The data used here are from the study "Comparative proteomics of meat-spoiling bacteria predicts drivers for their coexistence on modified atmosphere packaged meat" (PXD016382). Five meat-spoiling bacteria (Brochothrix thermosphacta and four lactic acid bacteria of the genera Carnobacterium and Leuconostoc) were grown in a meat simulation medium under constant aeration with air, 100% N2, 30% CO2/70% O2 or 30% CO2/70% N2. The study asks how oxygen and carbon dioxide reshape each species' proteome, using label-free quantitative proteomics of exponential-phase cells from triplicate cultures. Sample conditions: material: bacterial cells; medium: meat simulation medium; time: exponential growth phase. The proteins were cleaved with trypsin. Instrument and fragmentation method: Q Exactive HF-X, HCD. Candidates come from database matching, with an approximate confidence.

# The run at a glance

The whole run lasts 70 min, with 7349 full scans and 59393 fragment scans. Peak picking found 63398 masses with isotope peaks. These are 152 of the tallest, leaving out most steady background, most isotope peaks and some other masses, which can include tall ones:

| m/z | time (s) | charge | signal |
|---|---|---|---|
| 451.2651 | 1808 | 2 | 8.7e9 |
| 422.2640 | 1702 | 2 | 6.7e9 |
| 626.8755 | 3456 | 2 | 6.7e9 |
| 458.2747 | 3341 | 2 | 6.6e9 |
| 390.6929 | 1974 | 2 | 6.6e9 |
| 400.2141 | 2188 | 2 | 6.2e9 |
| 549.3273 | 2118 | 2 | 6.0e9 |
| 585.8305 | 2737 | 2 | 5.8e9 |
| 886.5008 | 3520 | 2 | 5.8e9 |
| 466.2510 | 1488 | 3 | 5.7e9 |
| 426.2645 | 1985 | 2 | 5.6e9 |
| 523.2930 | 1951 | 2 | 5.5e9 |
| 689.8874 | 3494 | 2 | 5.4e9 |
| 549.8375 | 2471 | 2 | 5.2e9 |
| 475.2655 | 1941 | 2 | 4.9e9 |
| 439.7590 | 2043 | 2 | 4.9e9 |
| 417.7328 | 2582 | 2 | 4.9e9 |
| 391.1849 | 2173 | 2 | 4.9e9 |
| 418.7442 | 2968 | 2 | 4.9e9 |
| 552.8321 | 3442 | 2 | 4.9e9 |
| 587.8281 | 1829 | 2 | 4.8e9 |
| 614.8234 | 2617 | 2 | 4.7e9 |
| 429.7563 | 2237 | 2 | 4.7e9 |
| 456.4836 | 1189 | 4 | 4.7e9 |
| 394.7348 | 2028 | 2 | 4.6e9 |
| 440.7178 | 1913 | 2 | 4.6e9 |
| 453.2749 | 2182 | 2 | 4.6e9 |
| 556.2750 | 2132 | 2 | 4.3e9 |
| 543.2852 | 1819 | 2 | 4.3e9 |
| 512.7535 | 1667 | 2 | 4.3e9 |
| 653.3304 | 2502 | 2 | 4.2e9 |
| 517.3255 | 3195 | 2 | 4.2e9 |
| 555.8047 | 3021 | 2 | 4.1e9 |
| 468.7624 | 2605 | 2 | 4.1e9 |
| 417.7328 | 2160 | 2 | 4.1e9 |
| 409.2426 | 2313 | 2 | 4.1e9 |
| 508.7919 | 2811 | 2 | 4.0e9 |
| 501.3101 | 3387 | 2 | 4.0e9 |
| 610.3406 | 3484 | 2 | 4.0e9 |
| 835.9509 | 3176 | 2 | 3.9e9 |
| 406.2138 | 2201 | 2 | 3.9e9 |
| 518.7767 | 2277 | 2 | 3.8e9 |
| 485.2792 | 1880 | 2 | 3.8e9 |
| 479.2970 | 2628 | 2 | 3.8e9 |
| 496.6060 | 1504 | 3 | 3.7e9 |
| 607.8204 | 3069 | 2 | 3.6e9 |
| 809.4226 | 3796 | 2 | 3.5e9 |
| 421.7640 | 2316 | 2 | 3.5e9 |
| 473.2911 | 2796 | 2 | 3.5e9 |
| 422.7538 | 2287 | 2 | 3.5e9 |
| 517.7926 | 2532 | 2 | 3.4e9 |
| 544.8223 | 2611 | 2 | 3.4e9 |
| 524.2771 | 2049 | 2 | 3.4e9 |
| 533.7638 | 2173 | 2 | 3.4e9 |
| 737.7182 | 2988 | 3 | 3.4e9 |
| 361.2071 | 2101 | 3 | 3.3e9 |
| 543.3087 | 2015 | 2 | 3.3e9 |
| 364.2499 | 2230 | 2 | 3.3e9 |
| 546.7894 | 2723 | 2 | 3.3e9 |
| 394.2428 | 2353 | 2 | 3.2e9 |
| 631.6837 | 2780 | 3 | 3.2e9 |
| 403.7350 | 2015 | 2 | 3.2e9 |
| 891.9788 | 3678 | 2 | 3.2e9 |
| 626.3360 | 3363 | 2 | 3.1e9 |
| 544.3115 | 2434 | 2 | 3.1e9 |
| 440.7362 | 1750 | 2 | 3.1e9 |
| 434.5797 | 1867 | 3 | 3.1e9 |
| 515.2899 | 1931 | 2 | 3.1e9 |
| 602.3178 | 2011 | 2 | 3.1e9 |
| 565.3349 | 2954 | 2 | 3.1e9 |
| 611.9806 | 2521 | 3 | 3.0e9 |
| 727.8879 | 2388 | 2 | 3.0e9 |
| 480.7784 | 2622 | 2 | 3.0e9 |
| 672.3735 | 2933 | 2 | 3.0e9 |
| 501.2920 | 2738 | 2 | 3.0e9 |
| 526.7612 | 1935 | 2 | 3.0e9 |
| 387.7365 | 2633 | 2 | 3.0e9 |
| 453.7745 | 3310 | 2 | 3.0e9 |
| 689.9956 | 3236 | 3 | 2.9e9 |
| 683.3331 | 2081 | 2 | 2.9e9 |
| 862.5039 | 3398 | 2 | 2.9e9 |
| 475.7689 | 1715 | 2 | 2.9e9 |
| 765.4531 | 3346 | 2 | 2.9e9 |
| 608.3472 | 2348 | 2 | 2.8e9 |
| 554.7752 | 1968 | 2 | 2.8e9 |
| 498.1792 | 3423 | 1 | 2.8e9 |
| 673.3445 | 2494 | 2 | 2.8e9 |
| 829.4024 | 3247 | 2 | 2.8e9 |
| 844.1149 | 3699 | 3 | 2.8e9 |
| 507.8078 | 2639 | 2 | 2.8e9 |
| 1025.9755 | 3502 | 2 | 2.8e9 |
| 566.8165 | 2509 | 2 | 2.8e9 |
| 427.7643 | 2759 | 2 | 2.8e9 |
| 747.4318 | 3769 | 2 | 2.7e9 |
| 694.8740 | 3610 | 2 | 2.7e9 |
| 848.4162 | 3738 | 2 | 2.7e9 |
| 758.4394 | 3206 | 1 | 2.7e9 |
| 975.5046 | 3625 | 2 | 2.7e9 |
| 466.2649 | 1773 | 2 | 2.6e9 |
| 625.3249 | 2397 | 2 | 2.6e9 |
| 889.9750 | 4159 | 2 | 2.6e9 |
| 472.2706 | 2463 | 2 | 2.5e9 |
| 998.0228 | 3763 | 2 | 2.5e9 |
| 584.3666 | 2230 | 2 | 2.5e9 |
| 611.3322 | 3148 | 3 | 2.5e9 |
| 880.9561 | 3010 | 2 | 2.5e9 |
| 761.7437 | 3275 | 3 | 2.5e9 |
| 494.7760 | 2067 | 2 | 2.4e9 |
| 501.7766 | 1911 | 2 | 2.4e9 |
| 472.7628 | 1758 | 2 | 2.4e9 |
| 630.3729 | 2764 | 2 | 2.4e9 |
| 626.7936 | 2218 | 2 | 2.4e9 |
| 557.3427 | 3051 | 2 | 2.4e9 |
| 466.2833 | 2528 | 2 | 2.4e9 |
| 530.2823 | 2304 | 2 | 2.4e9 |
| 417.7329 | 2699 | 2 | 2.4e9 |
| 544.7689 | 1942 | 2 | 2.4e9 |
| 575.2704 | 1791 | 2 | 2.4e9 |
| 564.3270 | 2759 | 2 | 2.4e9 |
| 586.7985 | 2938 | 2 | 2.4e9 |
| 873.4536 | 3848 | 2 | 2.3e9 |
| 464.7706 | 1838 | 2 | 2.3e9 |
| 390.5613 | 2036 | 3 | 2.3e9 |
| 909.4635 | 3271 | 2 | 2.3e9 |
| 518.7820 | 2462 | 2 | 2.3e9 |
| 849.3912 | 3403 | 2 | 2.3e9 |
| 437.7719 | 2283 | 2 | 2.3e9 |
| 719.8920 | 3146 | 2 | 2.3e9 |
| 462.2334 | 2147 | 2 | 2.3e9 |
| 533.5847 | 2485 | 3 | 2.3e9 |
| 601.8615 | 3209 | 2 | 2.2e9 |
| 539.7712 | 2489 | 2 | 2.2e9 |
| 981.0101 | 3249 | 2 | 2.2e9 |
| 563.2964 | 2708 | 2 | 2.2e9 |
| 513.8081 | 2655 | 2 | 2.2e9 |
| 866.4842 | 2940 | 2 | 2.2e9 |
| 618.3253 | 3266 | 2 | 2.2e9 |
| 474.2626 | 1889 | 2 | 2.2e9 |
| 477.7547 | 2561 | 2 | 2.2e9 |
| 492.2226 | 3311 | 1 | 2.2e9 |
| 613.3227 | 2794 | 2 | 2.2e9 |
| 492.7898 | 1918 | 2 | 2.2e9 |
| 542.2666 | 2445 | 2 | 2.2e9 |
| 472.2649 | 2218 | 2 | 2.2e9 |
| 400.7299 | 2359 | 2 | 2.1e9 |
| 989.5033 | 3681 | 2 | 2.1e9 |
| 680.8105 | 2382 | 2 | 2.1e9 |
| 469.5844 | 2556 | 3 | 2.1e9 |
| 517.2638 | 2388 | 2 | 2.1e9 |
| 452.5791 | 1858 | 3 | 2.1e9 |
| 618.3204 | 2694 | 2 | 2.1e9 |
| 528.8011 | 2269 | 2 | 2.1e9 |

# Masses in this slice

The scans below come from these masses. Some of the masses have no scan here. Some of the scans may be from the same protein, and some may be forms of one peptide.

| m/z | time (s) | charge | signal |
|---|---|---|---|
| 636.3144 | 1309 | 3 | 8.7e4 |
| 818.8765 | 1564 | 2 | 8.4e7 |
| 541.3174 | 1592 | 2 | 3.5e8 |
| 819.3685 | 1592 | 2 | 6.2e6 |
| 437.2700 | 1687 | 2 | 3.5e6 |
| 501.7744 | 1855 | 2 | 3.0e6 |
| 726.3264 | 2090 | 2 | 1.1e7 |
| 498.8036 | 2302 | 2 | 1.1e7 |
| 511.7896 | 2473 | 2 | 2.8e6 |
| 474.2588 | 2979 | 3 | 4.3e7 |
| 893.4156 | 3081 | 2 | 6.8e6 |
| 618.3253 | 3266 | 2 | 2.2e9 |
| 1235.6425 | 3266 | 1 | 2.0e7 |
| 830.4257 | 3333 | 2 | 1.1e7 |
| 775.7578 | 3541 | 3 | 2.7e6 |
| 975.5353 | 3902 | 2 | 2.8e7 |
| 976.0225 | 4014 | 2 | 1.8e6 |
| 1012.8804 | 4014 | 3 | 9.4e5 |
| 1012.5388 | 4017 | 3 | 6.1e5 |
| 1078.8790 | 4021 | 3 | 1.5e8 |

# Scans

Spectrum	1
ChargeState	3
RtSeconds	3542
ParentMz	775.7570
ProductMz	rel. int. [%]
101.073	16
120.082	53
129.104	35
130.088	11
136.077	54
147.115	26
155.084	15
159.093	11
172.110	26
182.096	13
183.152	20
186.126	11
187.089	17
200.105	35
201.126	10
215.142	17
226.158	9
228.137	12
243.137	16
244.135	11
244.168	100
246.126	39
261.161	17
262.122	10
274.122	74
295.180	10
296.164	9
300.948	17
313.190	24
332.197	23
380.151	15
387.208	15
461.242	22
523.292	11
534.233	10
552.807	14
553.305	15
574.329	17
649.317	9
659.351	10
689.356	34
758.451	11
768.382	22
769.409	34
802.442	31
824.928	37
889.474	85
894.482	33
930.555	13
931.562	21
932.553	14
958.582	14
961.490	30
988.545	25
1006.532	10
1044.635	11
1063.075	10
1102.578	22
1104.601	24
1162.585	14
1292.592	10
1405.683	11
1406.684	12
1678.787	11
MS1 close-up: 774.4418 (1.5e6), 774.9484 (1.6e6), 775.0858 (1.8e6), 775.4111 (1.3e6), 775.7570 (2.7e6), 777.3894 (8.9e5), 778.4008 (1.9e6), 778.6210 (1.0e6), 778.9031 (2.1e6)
Possible identities: unidentified

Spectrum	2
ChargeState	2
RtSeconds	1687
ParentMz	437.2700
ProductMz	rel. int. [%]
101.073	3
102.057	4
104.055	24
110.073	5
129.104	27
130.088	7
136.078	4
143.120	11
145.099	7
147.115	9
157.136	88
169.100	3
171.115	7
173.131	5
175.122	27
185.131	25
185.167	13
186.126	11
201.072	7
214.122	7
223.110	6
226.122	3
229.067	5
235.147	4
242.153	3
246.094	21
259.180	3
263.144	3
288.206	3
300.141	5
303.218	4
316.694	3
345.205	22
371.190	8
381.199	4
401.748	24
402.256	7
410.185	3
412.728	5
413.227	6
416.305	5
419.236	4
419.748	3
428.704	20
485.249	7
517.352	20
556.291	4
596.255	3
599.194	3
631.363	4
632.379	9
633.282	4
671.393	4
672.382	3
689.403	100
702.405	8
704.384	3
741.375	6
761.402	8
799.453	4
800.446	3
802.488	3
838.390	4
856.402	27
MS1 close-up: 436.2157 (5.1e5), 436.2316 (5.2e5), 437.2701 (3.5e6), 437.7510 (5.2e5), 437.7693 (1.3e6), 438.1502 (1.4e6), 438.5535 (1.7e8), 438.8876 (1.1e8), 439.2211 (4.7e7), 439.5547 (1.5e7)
Possible identities:
#1 ALGDTIKR	90%
Source protein: Cell division protein SepF (sepF, A0A9Q3XUT9)
Peaks accounted for:
* 143.120 = int(LG-CO)
* 157.136 = a2
* 171.115 = int(LG)
* 175.122 = y1
* 185.131 = b2
* 242.153 = b3
* 259.180 = y4++
* 303.218 = y2
* 316.694 = y5++
* 345.205 = y6++
* 401.748 = y7++
* 416.305 = y3
* 517.352 = y4
* 632.379 = y5
* 671.393 = y6-H2O
* 672.382 = y6-NH3
* 689.403 = y6
* 802.488 = y7

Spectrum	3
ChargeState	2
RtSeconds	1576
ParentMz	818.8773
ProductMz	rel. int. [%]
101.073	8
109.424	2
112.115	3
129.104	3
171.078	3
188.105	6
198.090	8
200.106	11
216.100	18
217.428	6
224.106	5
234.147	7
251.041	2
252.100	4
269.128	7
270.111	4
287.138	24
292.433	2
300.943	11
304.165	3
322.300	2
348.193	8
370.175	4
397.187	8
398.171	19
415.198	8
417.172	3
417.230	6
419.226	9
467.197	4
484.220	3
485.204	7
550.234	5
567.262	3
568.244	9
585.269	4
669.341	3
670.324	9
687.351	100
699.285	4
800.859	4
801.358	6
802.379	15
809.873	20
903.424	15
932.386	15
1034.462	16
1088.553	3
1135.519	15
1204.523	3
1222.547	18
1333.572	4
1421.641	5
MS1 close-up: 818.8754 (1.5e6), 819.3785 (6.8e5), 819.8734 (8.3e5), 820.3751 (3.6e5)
Possible identities:
#1 QSAQSTMTDPGNANSK	99%
Source protein: Cell division protein SepF (sepF, A0A9Q3XUT9)
Peaks accounted for:
* 101.073 = a1
* 129.104 = y1-H2O
* 188.105 = a2
* 198.090 = b2-H2O
* 200.106 = int(AQ)
* 216.100 = b2
* 234.147 = y2
* 269.128 = b3-H2O
* 270.111 = b3-NH3
* 287.138 = b3
* 348.193 = y3
* 397.187 = b4-H2O
* 398.171 = b4-NH3
* 415.198 = b4
* 419.226 = y4
* 484.220 = b5-H2O
* 485.204 = b5-NH3
* 585.269 = b6-H2O
* 669.341 = y7-H2O
* 670.324 = y7-NH3
* 687.351 = y7
* 802.379 = y8
* 809.873 = parent-H2O++
* 903.424 = y9
* 932.386 = b9-H2O
* 1034.462 = y10
* 1135.519 = y11
* 1204.523 = y12-H2O
* 1222.547 = y12
* 1333.572 = y13-NH3
* 1421.641 = y14

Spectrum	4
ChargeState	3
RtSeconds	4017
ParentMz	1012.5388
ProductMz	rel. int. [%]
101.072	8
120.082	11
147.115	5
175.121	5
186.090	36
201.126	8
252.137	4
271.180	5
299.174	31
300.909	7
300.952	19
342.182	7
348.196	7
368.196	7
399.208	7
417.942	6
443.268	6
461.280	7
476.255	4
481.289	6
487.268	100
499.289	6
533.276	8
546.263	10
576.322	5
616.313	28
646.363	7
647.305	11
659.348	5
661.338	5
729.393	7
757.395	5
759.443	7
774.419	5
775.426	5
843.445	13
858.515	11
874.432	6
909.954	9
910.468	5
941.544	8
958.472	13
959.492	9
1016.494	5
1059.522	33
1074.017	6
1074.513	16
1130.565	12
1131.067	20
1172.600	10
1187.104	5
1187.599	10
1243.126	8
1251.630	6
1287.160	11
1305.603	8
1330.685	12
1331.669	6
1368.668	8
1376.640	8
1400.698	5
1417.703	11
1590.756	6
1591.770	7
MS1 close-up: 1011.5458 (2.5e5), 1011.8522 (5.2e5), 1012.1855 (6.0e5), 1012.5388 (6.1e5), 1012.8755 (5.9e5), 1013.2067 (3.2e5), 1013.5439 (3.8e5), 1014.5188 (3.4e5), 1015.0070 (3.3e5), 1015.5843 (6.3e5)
Possible identities:
#1 IGQSIFLVTPATFEISGTLTDNLEPNTR with an M+1 precursor	99%
Source protein: Cell division protein SepF (sepF, A0A9Q3XUT9)
Peaks accounted for:
* 101.072 = Q immonium
* 120.082 = F immonium
* 175.121 = y1
* 186.090 = int(GQ)
* 201.126 = int(SI)
* 271.180 = a3
* 299.174 = b3
* 348.196 = int(SIF)
* 368.196 = b4-H2O
* 461.280 = int(SIFL)
* 476.255 = int(QSIF)
* 481.289 = b5-H2O
* 487.268 = y4
* 499.289 = b5
* 546.263 = int(PATFE)
* 616.313 = y5
* 646.363 = b6
* 659.348 = int(PATFEI)
* 729.393 = y6
* 757.395 = y14-NH3++
* 759.443 = b7
* 843.445 = y7
* 858.515 = b8
* 941.544 = b9-H2O
* 958.472 = y8
* 1059.522 = y9
* 1172.600 = y10
* 1330.685 = y12
* 1400.698 = y13-NH3
* 1417.703 = y13

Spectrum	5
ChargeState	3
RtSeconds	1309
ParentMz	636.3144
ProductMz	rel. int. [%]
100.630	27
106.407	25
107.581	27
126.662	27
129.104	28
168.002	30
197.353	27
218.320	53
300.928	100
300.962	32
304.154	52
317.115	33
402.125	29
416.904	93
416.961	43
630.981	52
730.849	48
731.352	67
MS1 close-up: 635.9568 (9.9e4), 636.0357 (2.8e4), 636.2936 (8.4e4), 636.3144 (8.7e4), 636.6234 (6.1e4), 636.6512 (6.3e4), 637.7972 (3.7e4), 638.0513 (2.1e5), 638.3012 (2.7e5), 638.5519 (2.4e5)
Possible identities: unassigned

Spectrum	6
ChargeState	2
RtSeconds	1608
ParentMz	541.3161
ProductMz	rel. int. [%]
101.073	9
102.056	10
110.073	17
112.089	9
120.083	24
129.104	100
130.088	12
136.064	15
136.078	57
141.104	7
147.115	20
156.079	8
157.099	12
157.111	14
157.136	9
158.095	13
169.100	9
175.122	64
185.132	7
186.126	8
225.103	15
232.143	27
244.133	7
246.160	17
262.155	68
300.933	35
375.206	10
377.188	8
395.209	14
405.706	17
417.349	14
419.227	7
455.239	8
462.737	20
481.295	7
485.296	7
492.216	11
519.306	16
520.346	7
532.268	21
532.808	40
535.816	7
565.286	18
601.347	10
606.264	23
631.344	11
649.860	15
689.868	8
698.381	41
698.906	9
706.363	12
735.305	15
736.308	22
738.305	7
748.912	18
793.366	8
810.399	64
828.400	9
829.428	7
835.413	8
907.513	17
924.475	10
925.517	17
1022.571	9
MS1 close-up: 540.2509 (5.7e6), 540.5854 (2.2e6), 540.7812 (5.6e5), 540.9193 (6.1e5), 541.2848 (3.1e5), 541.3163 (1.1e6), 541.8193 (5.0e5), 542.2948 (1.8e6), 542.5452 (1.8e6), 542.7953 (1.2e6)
Possible identities: none found

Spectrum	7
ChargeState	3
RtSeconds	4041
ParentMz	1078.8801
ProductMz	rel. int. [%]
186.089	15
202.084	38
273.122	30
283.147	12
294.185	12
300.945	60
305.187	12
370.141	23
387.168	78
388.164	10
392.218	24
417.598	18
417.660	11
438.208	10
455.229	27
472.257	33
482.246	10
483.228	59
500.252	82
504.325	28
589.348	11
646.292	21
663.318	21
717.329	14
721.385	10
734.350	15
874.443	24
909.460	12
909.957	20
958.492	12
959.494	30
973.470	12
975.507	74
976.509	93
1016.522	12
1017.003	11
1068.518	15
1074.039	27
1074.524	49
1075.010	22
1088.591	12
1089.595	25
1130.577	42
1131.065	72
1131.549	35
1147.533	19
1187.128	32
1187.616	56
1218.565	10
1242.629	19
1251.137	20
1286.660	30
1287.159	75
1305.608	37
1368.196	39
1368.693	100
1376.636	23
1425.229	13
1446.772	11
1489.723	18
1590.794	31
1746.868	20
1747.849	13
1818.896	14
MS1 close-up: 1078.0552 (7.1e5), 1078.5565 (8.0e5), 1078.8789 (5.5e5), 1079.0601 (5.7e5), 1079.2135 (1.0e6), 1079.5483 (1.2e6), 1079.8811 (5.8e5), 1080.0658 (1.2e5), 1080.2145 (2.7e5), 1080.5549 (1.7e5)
Possible identities:
#1 SNANIYAQLIDDVAGVTLASASSHDTEVSGTK	99%
Source protein: Large ribosomal subunit protein uL18 (rplR, A0A9Q3SXW7)
Peaks accounted for:
* 186.089 = int(NA)
* 202.084 = b2
* 273.122 = b3
* 305.187 = y3
* 370.141 = b4-NH3
* 387.168 = b4
* 392.218 = y4
* 472.257 = a5
* 482.246 = b5-H2O
* 483.228 = b5-NH3
* 500.252 = b5
* 646.292 = b6-NH3
* 663.318 = b6
* 717.329 = b7-NH3
* 721.385 = y7
* 734.350 = b7
* 909.460 = y19++
* 909.957 = y19++ 13C
* 973.470 = y9
* 975.507 = b9
* 1016.522 = y21++
* 1074.039 = y22++
* 1088.591 = b10
* 1130.577 = y23++
* 1147.533 = y11
* 1218.565 = y12
* 1242.629 = y25-NH3++
* 1251.137 = y25++
* 1286.660 = y26++
* 1287.159 = y26++ 13C
* 1305.608 = y13
* 1368.196 = y27++
* 1368.693 = y27++ 13C
* 1376.636 = y14
* 1489.723 = y15
* 1590.794 = y16
* 1746.868 = y18

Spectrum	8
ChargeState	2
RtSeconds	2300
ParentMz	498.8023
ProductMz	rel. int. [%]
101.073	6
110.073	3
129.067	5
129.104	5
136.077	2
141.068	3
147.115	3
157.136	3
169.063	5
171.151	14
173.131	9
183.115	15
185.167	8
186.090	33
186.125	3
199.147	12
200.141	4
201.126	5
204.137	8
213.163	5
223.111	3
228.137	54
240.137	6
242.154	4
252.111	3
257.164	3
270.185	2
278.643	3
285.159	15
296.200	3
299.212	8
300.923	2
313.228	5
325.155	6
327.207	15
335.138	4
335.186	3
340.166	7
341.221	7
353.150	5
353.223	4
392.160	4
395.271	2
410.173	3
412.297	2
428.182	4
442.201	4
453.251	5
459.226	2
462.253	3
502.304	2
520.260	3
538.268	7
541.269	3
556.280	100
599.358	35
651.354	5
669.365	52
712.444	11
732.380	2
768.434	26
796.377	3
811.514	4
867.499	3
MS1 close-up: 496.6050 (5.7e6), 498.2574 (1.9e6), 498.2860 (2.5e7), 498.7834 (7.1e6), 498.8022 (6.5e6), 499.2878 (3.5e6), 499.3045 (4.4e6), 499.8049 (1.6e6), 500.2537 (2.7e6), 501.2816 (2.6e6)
Possible identities:
#1 ANVLPNQLK	99%
Source protein: Helix-turn-helix transcriptional regulator (KIJ12_05530, A0A9Q3SVN0)
Peaks accounted for:
* 101.073 = Q immonium
* 129.104 = y1-H2O
* 147.115 = y1
* 169.063 = b2-NH3
* 186.090 = b2
* 257.164 = a3
* 285.159 = b3
* 502.304 = y4
* 599.358 = y5
* 712.444 = y6
* 811.514 = y7

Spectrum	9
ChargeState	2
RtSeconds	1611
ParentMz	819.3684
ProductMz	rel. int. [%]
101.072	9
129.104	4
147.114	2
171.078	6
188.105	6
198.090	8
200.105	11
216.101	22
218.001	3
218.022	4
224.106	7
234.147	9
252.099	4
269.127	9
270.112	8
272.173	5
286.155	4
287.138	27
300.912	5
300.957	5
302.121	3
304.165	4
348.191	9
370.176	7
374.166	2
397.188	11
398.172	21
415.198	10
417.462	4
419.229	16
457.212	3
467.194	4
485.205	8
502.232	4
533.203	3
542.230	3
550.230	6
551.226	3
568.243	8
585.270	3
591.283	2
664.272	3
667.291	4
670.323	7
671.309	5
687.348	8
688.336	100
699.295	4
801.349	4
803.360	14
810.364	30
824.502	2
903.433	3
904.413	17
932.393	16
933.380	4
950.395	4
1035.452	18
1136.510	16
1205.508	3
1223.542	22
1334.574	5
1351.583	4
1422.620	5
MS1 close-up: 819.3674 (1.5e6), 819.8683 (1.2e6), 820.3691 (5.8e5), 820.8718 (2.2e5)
Against scan 3, the neutral mass is about 0.98 Da heavier. Recurring here: scan 3's b2, b3, b4, y2, y3 and y4. Shifted by that mass: that scan's y7 to 688.336, y8 to 803.360, y9 to 904.413, y10 to 1035.452, y11 to 1136.510.
Possible identities:
#1 QSAQSTMTDPGN[+0.9840]ANSK	98%
Source protein: Cell division protein SepF (sepF, A0A9Q3XUT9)
Peaks accounted for:
* 101.072 = a1
* 129.104 = y1-H2O
* 147.114 = y1
* 188.105 = a2
* 198.090 = b2-H2O
* 200.105 = int(AQ)
* 216.101 = b2
* 234.147 = y2
* 269.127 = b3-H2O
* 270.112 = b3-NH3
* 287.138 = b3
* 348.191 = y3
* 397.188 = b4-H2O
* 398.172 = b4-NH3
* 415.198 = b4
* 419.229 = y4
* 485.205 = b5-NH3
* 502.232 = b5
* 542.230 = int(PGN[+0.9840]ANS)
* 585.270 = b6-H2O
* 591.283 = y6
* 667.291 = y13-H2O++
* 670.323 = y7-H2O
* 671.309 = y7-NH3
* 688.336 = y7
* 803.360 = y8
* 810.364 = parent-H2O++
* 904.413 = y9
* 932.393 = b9-H2O
* 933.380 = b9-NH3
* 950.395 = b9
* 1035.452 = y10
* 1136.510 = y11
* 1205.508 = y12-H2O
* 1223.542 = y12
* 1334.574 = y13-NH3
* 1351.583 = y13
* 1422.620 = y14

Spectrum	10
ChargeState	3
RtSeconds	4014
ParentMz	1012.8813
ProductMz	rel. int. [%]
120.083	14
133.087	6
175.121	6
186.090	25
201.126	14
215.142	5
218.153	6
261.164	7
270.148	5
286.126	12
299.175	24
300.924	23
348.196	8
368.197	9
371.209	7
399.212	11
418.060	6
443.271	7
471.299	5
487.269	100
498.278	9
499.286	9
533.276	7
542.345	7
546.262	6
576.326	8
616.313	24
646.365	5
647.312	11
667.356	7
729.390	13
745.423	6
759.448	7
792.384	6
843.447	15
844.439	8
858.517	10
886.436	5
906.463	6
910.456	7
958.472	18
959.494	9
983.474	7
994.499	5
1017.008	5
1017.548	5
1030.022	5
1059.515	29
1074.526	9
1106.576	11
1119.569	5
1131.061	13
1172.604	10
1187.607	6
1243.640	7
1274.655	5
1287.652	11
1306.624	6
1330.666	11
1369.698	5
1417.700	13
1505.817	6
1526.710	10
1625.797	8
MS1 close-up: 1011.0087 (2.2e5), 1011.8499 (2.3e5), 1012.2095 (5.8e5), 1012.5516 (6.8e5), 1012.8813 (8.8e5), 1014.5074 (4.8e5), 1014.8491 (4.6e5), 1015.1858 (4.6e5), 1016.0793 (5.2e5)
Possible identities:
#1 IGQSIFLVTPATFEISGTLTDNLEPNTR with an M+2 precursor	99%
Source protein: Cell division protein SepF (sepF, A0A9Q3XUT9)
Peaks accounted for:
* 120.083 = F immonium
* 175.121 = y1
* 186.090 = int(GQ)
* 201.126 = int(SI)
* 215.142 = int(TL)
* 261.164 = int(IF)
* 270.148 = int(TPA)
* 299.175 = b3
* 348.196 = int(SIF)
* 368.197 = b4-H2O
* 471.299 = a5
* 487.269 = y4
* 499.286 = b5
* 546.262 = int(PATFE)
* 616.313 = y5
* 646.365 = b6
* 729.390 = y6
* 759.448 = b7
* 843.447 = y7
* 858.517 = b8
* 958.472 = y8
* 1030.022 = y19-NH3++
* 1059.515 = y9
* 1172.604 = y10
* 1330.666 = y12
* 1417.700 = y13

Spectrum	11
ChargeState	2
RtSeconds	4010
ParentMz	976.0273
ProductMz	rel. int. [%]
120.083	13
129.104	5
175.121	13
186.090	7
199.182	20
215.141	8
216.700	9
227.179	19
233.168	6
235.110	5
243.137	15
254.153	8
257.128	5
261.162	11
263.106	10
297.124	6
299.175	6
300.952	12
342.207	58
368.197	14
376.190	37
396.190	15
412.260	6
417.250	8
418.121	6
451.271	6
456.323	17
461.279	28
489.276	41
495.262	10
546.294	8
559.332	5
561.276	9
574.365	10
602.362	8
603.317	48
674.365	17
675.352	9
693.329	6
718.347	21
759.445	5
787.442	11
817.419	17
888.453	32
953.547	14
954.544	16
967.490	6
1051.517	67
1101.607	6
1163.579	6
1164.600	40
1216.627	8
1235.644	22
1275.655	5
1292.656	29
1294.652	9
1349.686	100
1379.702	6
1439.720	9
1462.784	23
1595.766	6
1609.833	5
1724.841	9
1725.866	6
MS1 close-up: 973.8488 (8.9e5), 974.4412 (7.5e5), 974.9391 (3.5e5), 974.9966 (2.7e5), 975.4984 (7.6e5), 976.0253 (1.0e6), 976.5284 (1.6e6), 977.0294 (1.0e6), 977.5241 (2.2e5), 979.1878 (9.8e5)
Possible identities:
#1 ILDFLGGAIYAVN[+0.9840]GEIER	99%
Source protein: Cell division protein SepF (sepF, A0A9Q3XUT9)
Peaks accounted for:
* 120.083 = F immonium
* 175.121 = y1
* 186.090 = int(GGA)
* 199.182 = a2
* 215.141 = int(EI-CO)
* 227.179 = b2
* 233.168 = int(FL-CO)
* 235.110 = int(YA)
* 243.137 = int(EI)
* 261.162 = int(FL)
* 263.106 = int(DF)
* 299.175 = int(LGGA)
* 342.207 = b3
* 376.190 = int(LDF)
* 417.250 = y3
* 461.279 = a4
* 489.276 = b4
* 546.294 = y4
* 574.365 = a5
* 602.362 = b5
* 603.317 = y5
* 675.352 = y13++
* 718.347 = y6
* 759.445 = a8
* 787.442 = b8
* 817.419 = y7
* 888.453 = y8
* 1051.517 = y9
* 1164.600 = y10
* 1235.644 = y11
* 1292.656 = y12
* 1349.686 = y13
* 1462.784 = y14
* 1609.833 = y15

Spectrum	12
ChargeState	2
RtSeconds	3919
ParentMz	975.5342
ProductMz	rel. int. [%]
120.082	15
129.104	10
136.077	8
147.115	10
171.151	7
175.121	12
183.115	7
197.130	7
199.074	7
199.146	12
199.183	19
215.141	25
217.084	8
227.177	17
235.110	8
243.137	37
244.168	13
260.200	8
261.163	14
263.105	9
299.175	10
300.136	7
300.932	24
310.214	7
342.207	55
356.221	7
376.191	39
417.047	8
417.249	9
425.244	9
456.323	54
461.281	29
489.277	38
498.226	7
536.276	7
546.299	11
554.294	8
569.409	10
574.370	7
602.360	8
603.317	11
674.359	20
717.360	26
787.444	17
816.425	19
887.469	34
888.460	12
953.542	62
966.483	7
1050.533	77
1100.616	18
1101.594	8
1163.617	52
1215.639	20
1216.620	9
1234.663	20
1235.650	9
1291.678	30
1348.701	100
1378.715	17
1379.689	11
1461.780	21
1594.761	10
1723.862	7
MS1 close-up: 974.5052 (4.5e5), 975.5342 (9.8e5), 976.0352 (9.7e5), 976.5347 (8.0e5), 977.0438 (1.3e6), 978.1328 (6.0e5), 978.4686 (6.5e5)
Compared with scan 11, this peptide measures about 0.99 Da lighter. Shared peaks include scan 11's b3, b4, b5, b8, y1, y3, y4 and y5. Shifted by that mass: scan 11's y6 to 717.360, y7 to 816.425, y8 to 887.469, y9 to 1050.533, y10 to 1163.617.
Possible identities:
#1 ILDFLGGAIYAVNGEIER	99%
Source protein: Cell division protein SepF (sepF, A0A9Q3XUT9)
Peaks accounted for:
* 120.082 = F immonium
* 136.077 = Y immonium
* 175.121 = y1
* 199.183 = a2
* 227.177 = b2
* 235.110 = int(YA)
* 261.163 = int(FL)
* 263.105 = int(DF)
* 299.175 = int(LGGA)
* 342.207 = b3
* 376.191 = int(LDF)
* 417.249 = y3
* 461.281 = a4
* 489.277 = b4
* 546.299 = y4
* 574.370 = a5
* 602.360 = b5
* 603.317 = y5
* 717.360 = y6
* 787.444 = b8
* 816.425 = y7
* 887.469 = y8
* 1050.533 = y9
* 1163.617 = y10
* 1234.663 = y11
* 1291.678 = y12
* 1348.701 = y13
* 1461.780 = y14
Apparently also in the isolation window: ELLSEYDFPGDDIPVLK (2+, m/z 975.50): y1 147.115, b2 243.137, y2 260.200, b3 356.221, y4 456.323, y5 569.409, y9 953.542, y10 1100.616, y11 1215.639

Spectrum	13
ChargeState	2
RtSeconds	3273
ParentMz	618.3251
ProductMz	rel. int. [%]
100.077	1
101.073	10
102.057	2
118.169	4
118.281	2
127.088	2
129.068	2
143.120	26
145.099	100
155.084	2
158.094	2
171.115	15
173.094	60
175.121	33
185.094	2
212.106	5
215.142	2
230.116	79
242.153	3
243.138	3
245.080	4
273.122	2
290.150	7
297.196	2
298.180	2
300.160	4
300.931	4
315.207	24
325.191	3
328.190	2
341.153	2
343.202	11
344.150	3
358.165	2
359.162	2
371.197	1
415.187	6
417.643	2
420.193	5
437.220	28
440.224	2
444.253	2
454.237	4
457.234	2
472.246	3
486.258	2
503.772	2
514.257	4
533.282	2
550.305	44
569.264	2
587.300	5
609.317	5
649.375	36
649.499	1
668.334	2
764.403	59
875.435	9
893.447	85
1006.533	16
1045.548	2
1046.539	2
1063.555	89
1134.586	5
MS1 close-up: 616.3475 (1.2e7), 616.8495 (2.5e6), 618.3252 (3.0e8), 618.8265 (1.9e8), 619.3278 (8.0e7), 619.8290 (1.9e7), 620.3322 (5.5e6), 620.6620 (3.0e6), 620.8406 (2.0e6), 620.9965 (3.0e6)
Possible identities:
#1 TAGLEDVIFDR	99%
Source protein: Large ribosomal subunit protein uL18 (rplR, A0A9Q3SXW7)
Peaks accounted for:
* 101.073 = int(AG-CO)
* 102.057 = E immonium
* 129.068 = int(AG)
* 143.120 = int(GL-CO)
* 145.099 = a2
* 155.084 = b2-H2O
* 158.094 = y1-NH3
* 171.115 = int(GL)
* 173.094 = b2
* 175.121 = y1
* 212.106 = b3-H2O
* 215.142 = int(LE-CO)
* 230.116 = b3
* 242.153 = int(AGL)
* 243.138 = int(LE)
* 245.080 = int(ED)
* 273.122 = y2-NH3
* 290.150 = y2
* 300.160 = int(GLE)
* 315.207 = a4
* 325.191 = y5++
* 328.190 = int(DVI)
* 343.202 = b4
* 344.150 = int(EDV)
* 358.165 = int(LED)
* 371.197 = int(AGLE)
* 415.187 = int(GLED)
* 420.193 = y3-NH3
* 437.220 = y3
* 444.253 = a5
* 454.237 = b5-H2O
* 457.234 = int(LEDV)
* 472.246 = b5
* 503.772 = y8++
* 533.282 = y4-NH3
* 550.305 = y4
* 569.264 = b6-H2O
* 609.317 = parent-H2O++
* 649.375 = y5
* 668.334 = b7-H2O
* 764.403 = y6
* 875.435 = y7-H2O
* 893.447 = y7
* 1006.533 = y8
* 1045.548 = y9-H2O
* 1063.555 = y9
* 1134.586 = y10

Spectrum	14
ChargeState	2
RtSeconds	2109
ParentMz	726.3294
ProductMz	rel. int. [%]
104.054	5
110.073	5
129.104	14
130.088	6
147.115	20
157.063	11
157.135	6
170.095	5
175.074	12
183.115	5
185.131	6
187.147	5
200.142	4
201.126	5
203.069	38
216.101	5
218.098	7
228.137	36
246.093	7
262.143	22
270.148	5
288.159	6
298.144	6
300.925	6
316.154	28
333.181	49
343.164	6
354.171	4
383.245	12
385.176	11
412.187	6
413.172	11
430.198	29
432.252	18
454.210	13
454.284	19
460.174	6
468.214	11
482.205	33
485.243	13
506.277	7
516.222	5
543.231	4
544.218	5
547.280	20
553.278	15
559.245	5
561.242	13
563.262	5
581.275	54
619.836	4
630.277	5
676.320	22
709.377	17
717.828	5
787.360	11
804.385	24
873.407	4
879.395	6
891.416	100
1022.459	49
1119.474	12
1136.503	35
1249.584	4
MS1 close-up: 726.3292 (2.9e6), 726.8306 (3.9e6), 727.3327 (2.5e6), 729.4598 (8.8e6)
Possible identities:
#1 SDLNMSQEDVADK	99%
Source protein: Helix-turn-helix transcriptional regulator (KIJ12_05530, A0A9Q3SVN0)
Peaks accounted for:
* 104.054 = M immonium
* 129.104 = y1-H2O
* 130.088 = y1-NH3
* 147.115 = y1
* 175.074 = a2
* 200.142 = int(LN-CO)
* 203.069 = b2
* 216.101 = int(SQ)
* 218.098 = int(NM-CO)
* 228.137 = int(LN)
* 246.093 = int(NM)
* 262.143 = y2
* 288.159 = a3
* 298.144 = b3-H2O
* 316.154 = b3
* 333.181 = y3
* 343.164 = int(DLN)
* 412.187 = b4-H2O
* 413.172 = b4-NH3
* 430.198 = b4
* 432.252 = y4
* 460.174 = int(SQED)
* 543.231 = b5-H2O
* 544.218 = b5-NH3
* 547.280 = y5
* 561.242 = b5
* 676.320 = y6
* 787.360 = y7-NH3
* 804.385 = y7
* 873.407 = y8-H2O
* 891.416 = y8
* 1022.459 = y9
* 1119.474 = b10
* 1136.503 = y10
* 1249.584 = y11

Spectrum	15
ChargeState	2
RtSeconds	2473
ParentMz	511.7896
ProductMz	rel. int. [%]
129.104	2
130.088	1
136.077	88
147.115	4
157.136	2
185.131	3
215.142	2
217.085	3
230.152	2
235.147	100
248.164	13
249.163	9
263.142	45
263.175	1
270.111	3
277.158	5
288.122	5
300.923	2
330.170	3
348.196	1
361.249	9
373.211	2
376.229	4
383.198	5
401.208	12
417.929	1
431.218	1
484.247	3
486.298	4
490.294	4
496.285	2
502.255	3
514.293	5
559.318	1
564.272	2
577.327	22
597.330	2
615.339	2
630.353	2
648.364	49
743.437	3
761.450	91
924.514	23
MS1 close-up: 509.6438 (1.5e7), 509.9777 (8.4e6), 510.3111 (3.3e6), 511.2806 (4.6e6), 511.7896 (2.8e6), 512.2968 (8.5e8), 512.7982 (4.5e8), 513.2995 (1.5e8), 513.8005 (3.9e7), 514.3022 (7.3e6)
Possible identities: none found

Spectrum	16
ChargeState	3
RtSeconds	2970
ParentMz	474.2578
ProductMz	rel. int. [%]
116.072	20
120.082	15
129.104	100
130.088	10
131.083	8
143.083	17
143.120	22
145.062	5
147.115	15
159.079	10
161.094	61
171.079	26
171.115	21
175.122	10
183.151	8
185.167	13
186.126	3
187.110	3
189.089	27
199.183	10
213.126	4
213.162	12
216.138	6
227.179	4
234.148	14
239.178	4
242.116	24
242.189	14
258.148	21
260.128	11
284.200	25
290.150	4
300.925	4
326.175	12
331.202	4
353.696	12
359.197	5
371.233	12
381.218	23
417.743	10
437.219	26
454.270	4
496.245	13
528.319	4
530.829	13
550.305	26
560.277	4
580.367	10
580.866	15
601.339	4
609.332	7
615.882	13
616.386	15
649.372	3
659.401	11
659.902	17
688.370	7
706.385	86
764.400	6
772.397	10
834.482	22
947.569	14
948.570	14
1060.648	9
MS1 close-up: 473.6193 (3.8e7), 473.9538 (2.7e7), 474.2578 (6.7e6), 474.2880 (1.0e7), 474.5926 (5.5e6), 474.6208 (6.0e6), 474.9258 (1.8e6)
Relative to scan 13, this peptide measures about 185.12 Da heavier. Shared peaks include scan 13's y1, y2, y3, y4, y5 and y6. Moved by the same mass: that scan's b4 to 528.319 (b6 here).
Possible identities:
#1 GKTAGLEDVIFDR	90%
Source protein: Large ribosomal subunit protein uL18 (rplR, A0A9Q3SXW7)
Peaks accounted for:
* 120.082 = F immonium
* 175.122 = y1
* 186.126 = b2
* 290.150 = y2
* 437.219 = y3
* 528.319 = b6
* 550.305 = y4
* 649.372 = y5
* 764.400 = y6
* 772.397 = b8
Apparently also in the isolation window: TSAVLLKPIDFSK (3+, m/z 473.62): y1 147.115, b2 189.089, y2 234.148, b3 260.128, b4 359.197, y3 381.218, y4 496.245, y5 609.332, y6 706.385, y7 834.482, y8 947.569, y9 1060.648

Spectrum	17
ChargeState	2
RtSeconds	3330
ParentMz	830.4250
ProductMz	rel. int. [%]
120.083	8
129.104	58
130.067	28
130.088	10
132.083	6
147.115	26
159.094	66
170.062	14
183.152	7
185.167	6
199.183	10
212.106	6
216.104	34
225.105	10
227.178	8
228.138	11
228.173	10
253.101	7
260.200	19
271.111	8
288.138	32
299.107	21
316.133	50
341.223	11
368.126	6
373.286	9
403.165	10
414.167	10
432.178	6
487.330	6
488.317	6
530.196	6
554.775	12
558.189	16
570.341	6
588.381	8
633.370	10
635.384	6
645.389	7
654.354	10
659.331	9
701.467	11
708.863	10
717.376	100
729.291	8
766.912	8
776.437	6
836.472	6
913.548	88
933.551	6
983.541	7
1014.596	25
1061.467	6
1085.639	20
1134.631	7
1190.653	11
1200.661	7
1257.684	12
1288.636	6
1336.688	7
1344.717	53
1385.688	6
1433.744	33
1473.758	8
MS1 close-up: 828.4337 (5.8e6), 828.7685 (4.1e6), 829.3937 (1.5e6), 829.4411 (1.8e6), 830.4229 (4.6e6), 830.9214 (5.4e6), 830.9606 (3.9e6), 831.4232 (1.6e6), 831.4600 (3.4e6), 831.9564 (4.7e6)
Possible identities:
#1 WESGDATPDLTNLIK	99%
Source protein: Helix-turn-helix transcriptional regulator (KIJ12_05530, A0A9Q3SVN0)
Peaks accounted for:
* 129.104 = y1-H2O
* 130.088 = y1-NH3
* 147.115 = y1
* 159.094 = W immonium
* 199.183 = int(LI-CO)
* 227.178 = int(LI)
* 228.138 = int(NL)
* 260.200 = y2
* 288.138 = a2
* 316.133 = b2
* 341.223 = int(NLI)
* 373.286 = y3
* 403.165 = b3
* 487.330 = y4
* 588.381 = y5
* 654.354 = int(PDLTNL)
* 701.467 = y6
* 729.291 = b7-H2O
* 913.548 = y8
* 1014.596 = y9
* 1085.639 = y10
* 1200.661 = y11
* 1257.684 = y12
* 1344.717 = y13
* 1473.758 = y14
Apparently also in the isolation window: KVPSDNSANLFDLIK (2+, m/z 830.96): b2 228.173, y4 488.317, y5 635.384, y8 933.551, y10 1134.631, b12 1288.636, y12 1336.688, y13 1433.744

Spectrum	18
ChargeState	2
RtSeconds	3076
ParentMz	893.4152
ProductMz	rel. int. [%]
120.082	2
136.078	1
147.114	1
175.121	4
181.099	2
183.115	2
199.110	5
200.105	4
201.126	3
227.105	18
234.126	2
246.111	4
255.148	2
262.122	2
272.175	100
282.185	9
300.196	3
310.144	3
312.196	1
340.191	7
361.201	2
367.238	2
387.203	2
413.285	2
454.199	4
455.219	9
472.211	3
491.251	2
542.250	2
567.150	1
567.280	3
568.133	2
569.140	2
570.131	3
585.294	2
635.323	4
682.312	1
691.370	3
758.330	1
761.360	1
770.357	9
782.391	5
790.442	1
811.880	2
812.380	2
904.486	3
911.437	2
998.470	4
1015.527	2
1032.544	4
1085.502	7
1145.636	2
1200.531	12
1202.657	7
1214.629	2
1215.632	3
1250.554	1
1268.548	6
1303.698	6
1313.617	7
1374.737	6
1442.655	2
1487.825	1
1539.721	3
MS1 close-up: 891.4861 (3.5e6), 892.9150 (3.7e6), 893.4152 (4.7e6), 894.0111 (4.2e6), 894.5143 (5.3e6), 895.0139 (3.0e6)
Possible identities:
#1 SGTPEIDSSEFTFDPR with an M+1 precursor	99%
Source protein: Helix-turn-helix transcriptional regulator (KIJ12_05530, A0A9Q3SVN0)
Peaks accounted for:
* 120.082 = F immonium
* 175.121 = y1
* 181.099 = int(TP-H2O)
* 199.110 = int(TP)
* 227.105 = int(PE)
* 246.111 = b3
* 255.148 = y2-NH3
* 272.175 = y2
* 340.191 = int(PEI)
* 387.203 = y3
* 454.199 = b5-H2O
* 455.219 = int(PEID)
* 472.211 = b5
* 542.250 = int(PEIDS)
* 567.280 = b6-H2O
* 585.294 = b6
* 635.323 = y5
* 682.312 = b7-H2O
* 761.360 = y13-H2O++
* 770.357 = y13++
* 782.391 = y6
* 811.880 = y14-H2O++
* 812.380 = y14-H2O++ 13C
* 911.437 = y7
* 998.470 = y8
* 1085.502 = y9
* 1200.531 = y10
* 1313.617 = y11
* 1442.655 = y12
* 1539.721 = y13

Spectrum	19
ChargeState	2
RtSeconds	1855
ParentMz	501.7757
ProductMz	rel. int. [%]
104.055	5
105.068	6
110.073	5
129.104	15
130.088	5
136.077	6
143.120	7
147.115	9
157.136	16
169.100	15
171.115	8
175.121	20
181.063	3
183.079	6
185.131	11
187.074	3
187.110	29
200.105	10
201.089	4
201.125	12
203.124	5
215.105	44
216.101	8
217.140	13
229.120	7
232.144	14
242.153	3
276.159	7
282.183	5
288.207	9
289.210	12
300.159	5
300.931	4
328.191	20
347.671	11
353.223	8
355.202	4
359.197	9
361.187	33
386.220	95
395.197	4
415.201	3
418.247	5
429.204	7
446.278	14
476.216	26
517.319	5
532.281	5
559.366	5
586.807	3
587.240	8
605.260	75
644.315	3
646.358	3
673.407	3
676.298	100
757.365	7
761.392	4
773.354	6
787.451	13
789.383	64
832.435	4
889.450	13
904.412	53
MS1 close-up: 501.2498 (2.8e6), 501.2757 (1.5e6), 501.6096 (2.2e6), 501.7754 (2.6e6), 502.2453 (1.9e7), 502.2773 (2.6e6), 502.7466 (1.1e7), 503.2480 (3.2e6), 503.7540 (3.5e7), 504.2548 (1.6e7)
Possible identities:
#1 IGADEVATAR	90%
Source protein: FIG005986: HD family hydrolase (C122C_1516, A0A9Q3SW23)
Peaks accounted for:
* 143.120 = a2
* 171.115 = b2
* 175.121 = y1
* 242.153 = b3
* 418.247 = y4
* 517.319 = y5
* 646.358 = y6
* 761.392 = y7
* 832.435 = y8
* 889.450 = y9

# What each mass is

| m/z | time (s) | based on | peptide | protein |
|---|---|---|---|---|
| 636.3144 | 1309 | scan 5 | unknown | - |
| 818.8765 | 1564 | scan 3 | QSAQSTMTDPGNANSK | sepF |
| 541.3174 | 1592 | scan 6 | unknown | - |
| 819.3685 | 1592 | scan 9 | QSAQSTMTDPGN[+0.9840]ANSK | sepF |
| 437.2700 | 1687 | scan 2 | ALGDTIKR | sepF |
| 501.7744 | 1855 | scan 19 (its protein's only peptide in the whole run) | IGADEVATAR | FIG005986: HD family hydrolase (A0A9Q3SW23) (rests on one peptide) |
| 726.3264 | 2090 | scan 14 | SDLNMSQEDVADK | Helix-turn-helix transcriptional regulator (A0A9Q3SVN0) |
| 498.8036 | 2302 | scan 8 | ANVLPNQLK | Helix-turn-helix transcriptional regulator (A0A9Q3SVN0) |
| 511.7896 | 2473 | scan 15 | unknown | - |
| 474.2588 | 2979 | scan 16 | GKTAGLEDVIFDR | rplR |
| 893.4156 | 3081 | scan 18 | SGTPEIDSSEFTFDPR with an M+1 precursor | Helix-turn-helix transcriptional regulator (A0A9Q3SVN0) |
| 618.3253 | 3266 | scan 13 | TAGLEDVIFDR | rplR |
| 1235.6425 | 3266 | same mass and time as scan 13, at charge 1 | TAGLEDVIFDR | rplR |
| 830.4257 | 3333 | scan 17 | WESGDATPDLTNLIK | Helix-turn-helix transcriptional regulator (A0A9Q3SVN0) |
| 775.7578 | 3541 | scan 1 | unknown | - |
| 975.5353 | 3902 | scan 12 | ILDFLGGAIYAVNGEIER | sepF |
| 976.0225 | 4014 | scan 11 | ILDFLGGAIYAVN[+0.9840]GEIER | sepF |
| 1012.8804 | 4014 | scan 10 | IGQSIFLVTPATFEISGTLTDNLEPNTR with an M+2 precursor | sepF |
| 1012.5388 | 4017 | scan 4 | IGQSIFLVTPATFEISGTLTDNLEPNTR with an M+1 precursor | sepF |
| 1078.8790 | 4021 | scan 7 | SNANIYAQLIDDVAGVTLASASSHDTEVSGTK | rplR |

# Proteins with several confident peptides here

- Scans 2, 3, 4, 9, 10, 11 and 12: 4 peptides of Cell division protein SepF (sepF, A0A9Q3XUT9). These scans cover residues 2-9, 52-67 and 107-152 of its 153 residues.
- Scans 7, 13 and 16: 3 peptides of Large ribosomal subunit protein uL18 (rplR, A0A9Q3SXW7). These scans cover residues 36-67 and 82-94 of its 117 residues.
- Scans 8, 14, 17 and 18: 4 peptides of Helix-turn-helix transcriptional regulator (KIJ12_05530, A0A9Q3SVN0). These scans cover residues 7-15, 19-31, 42-56 and 79-94 of its 137 residues.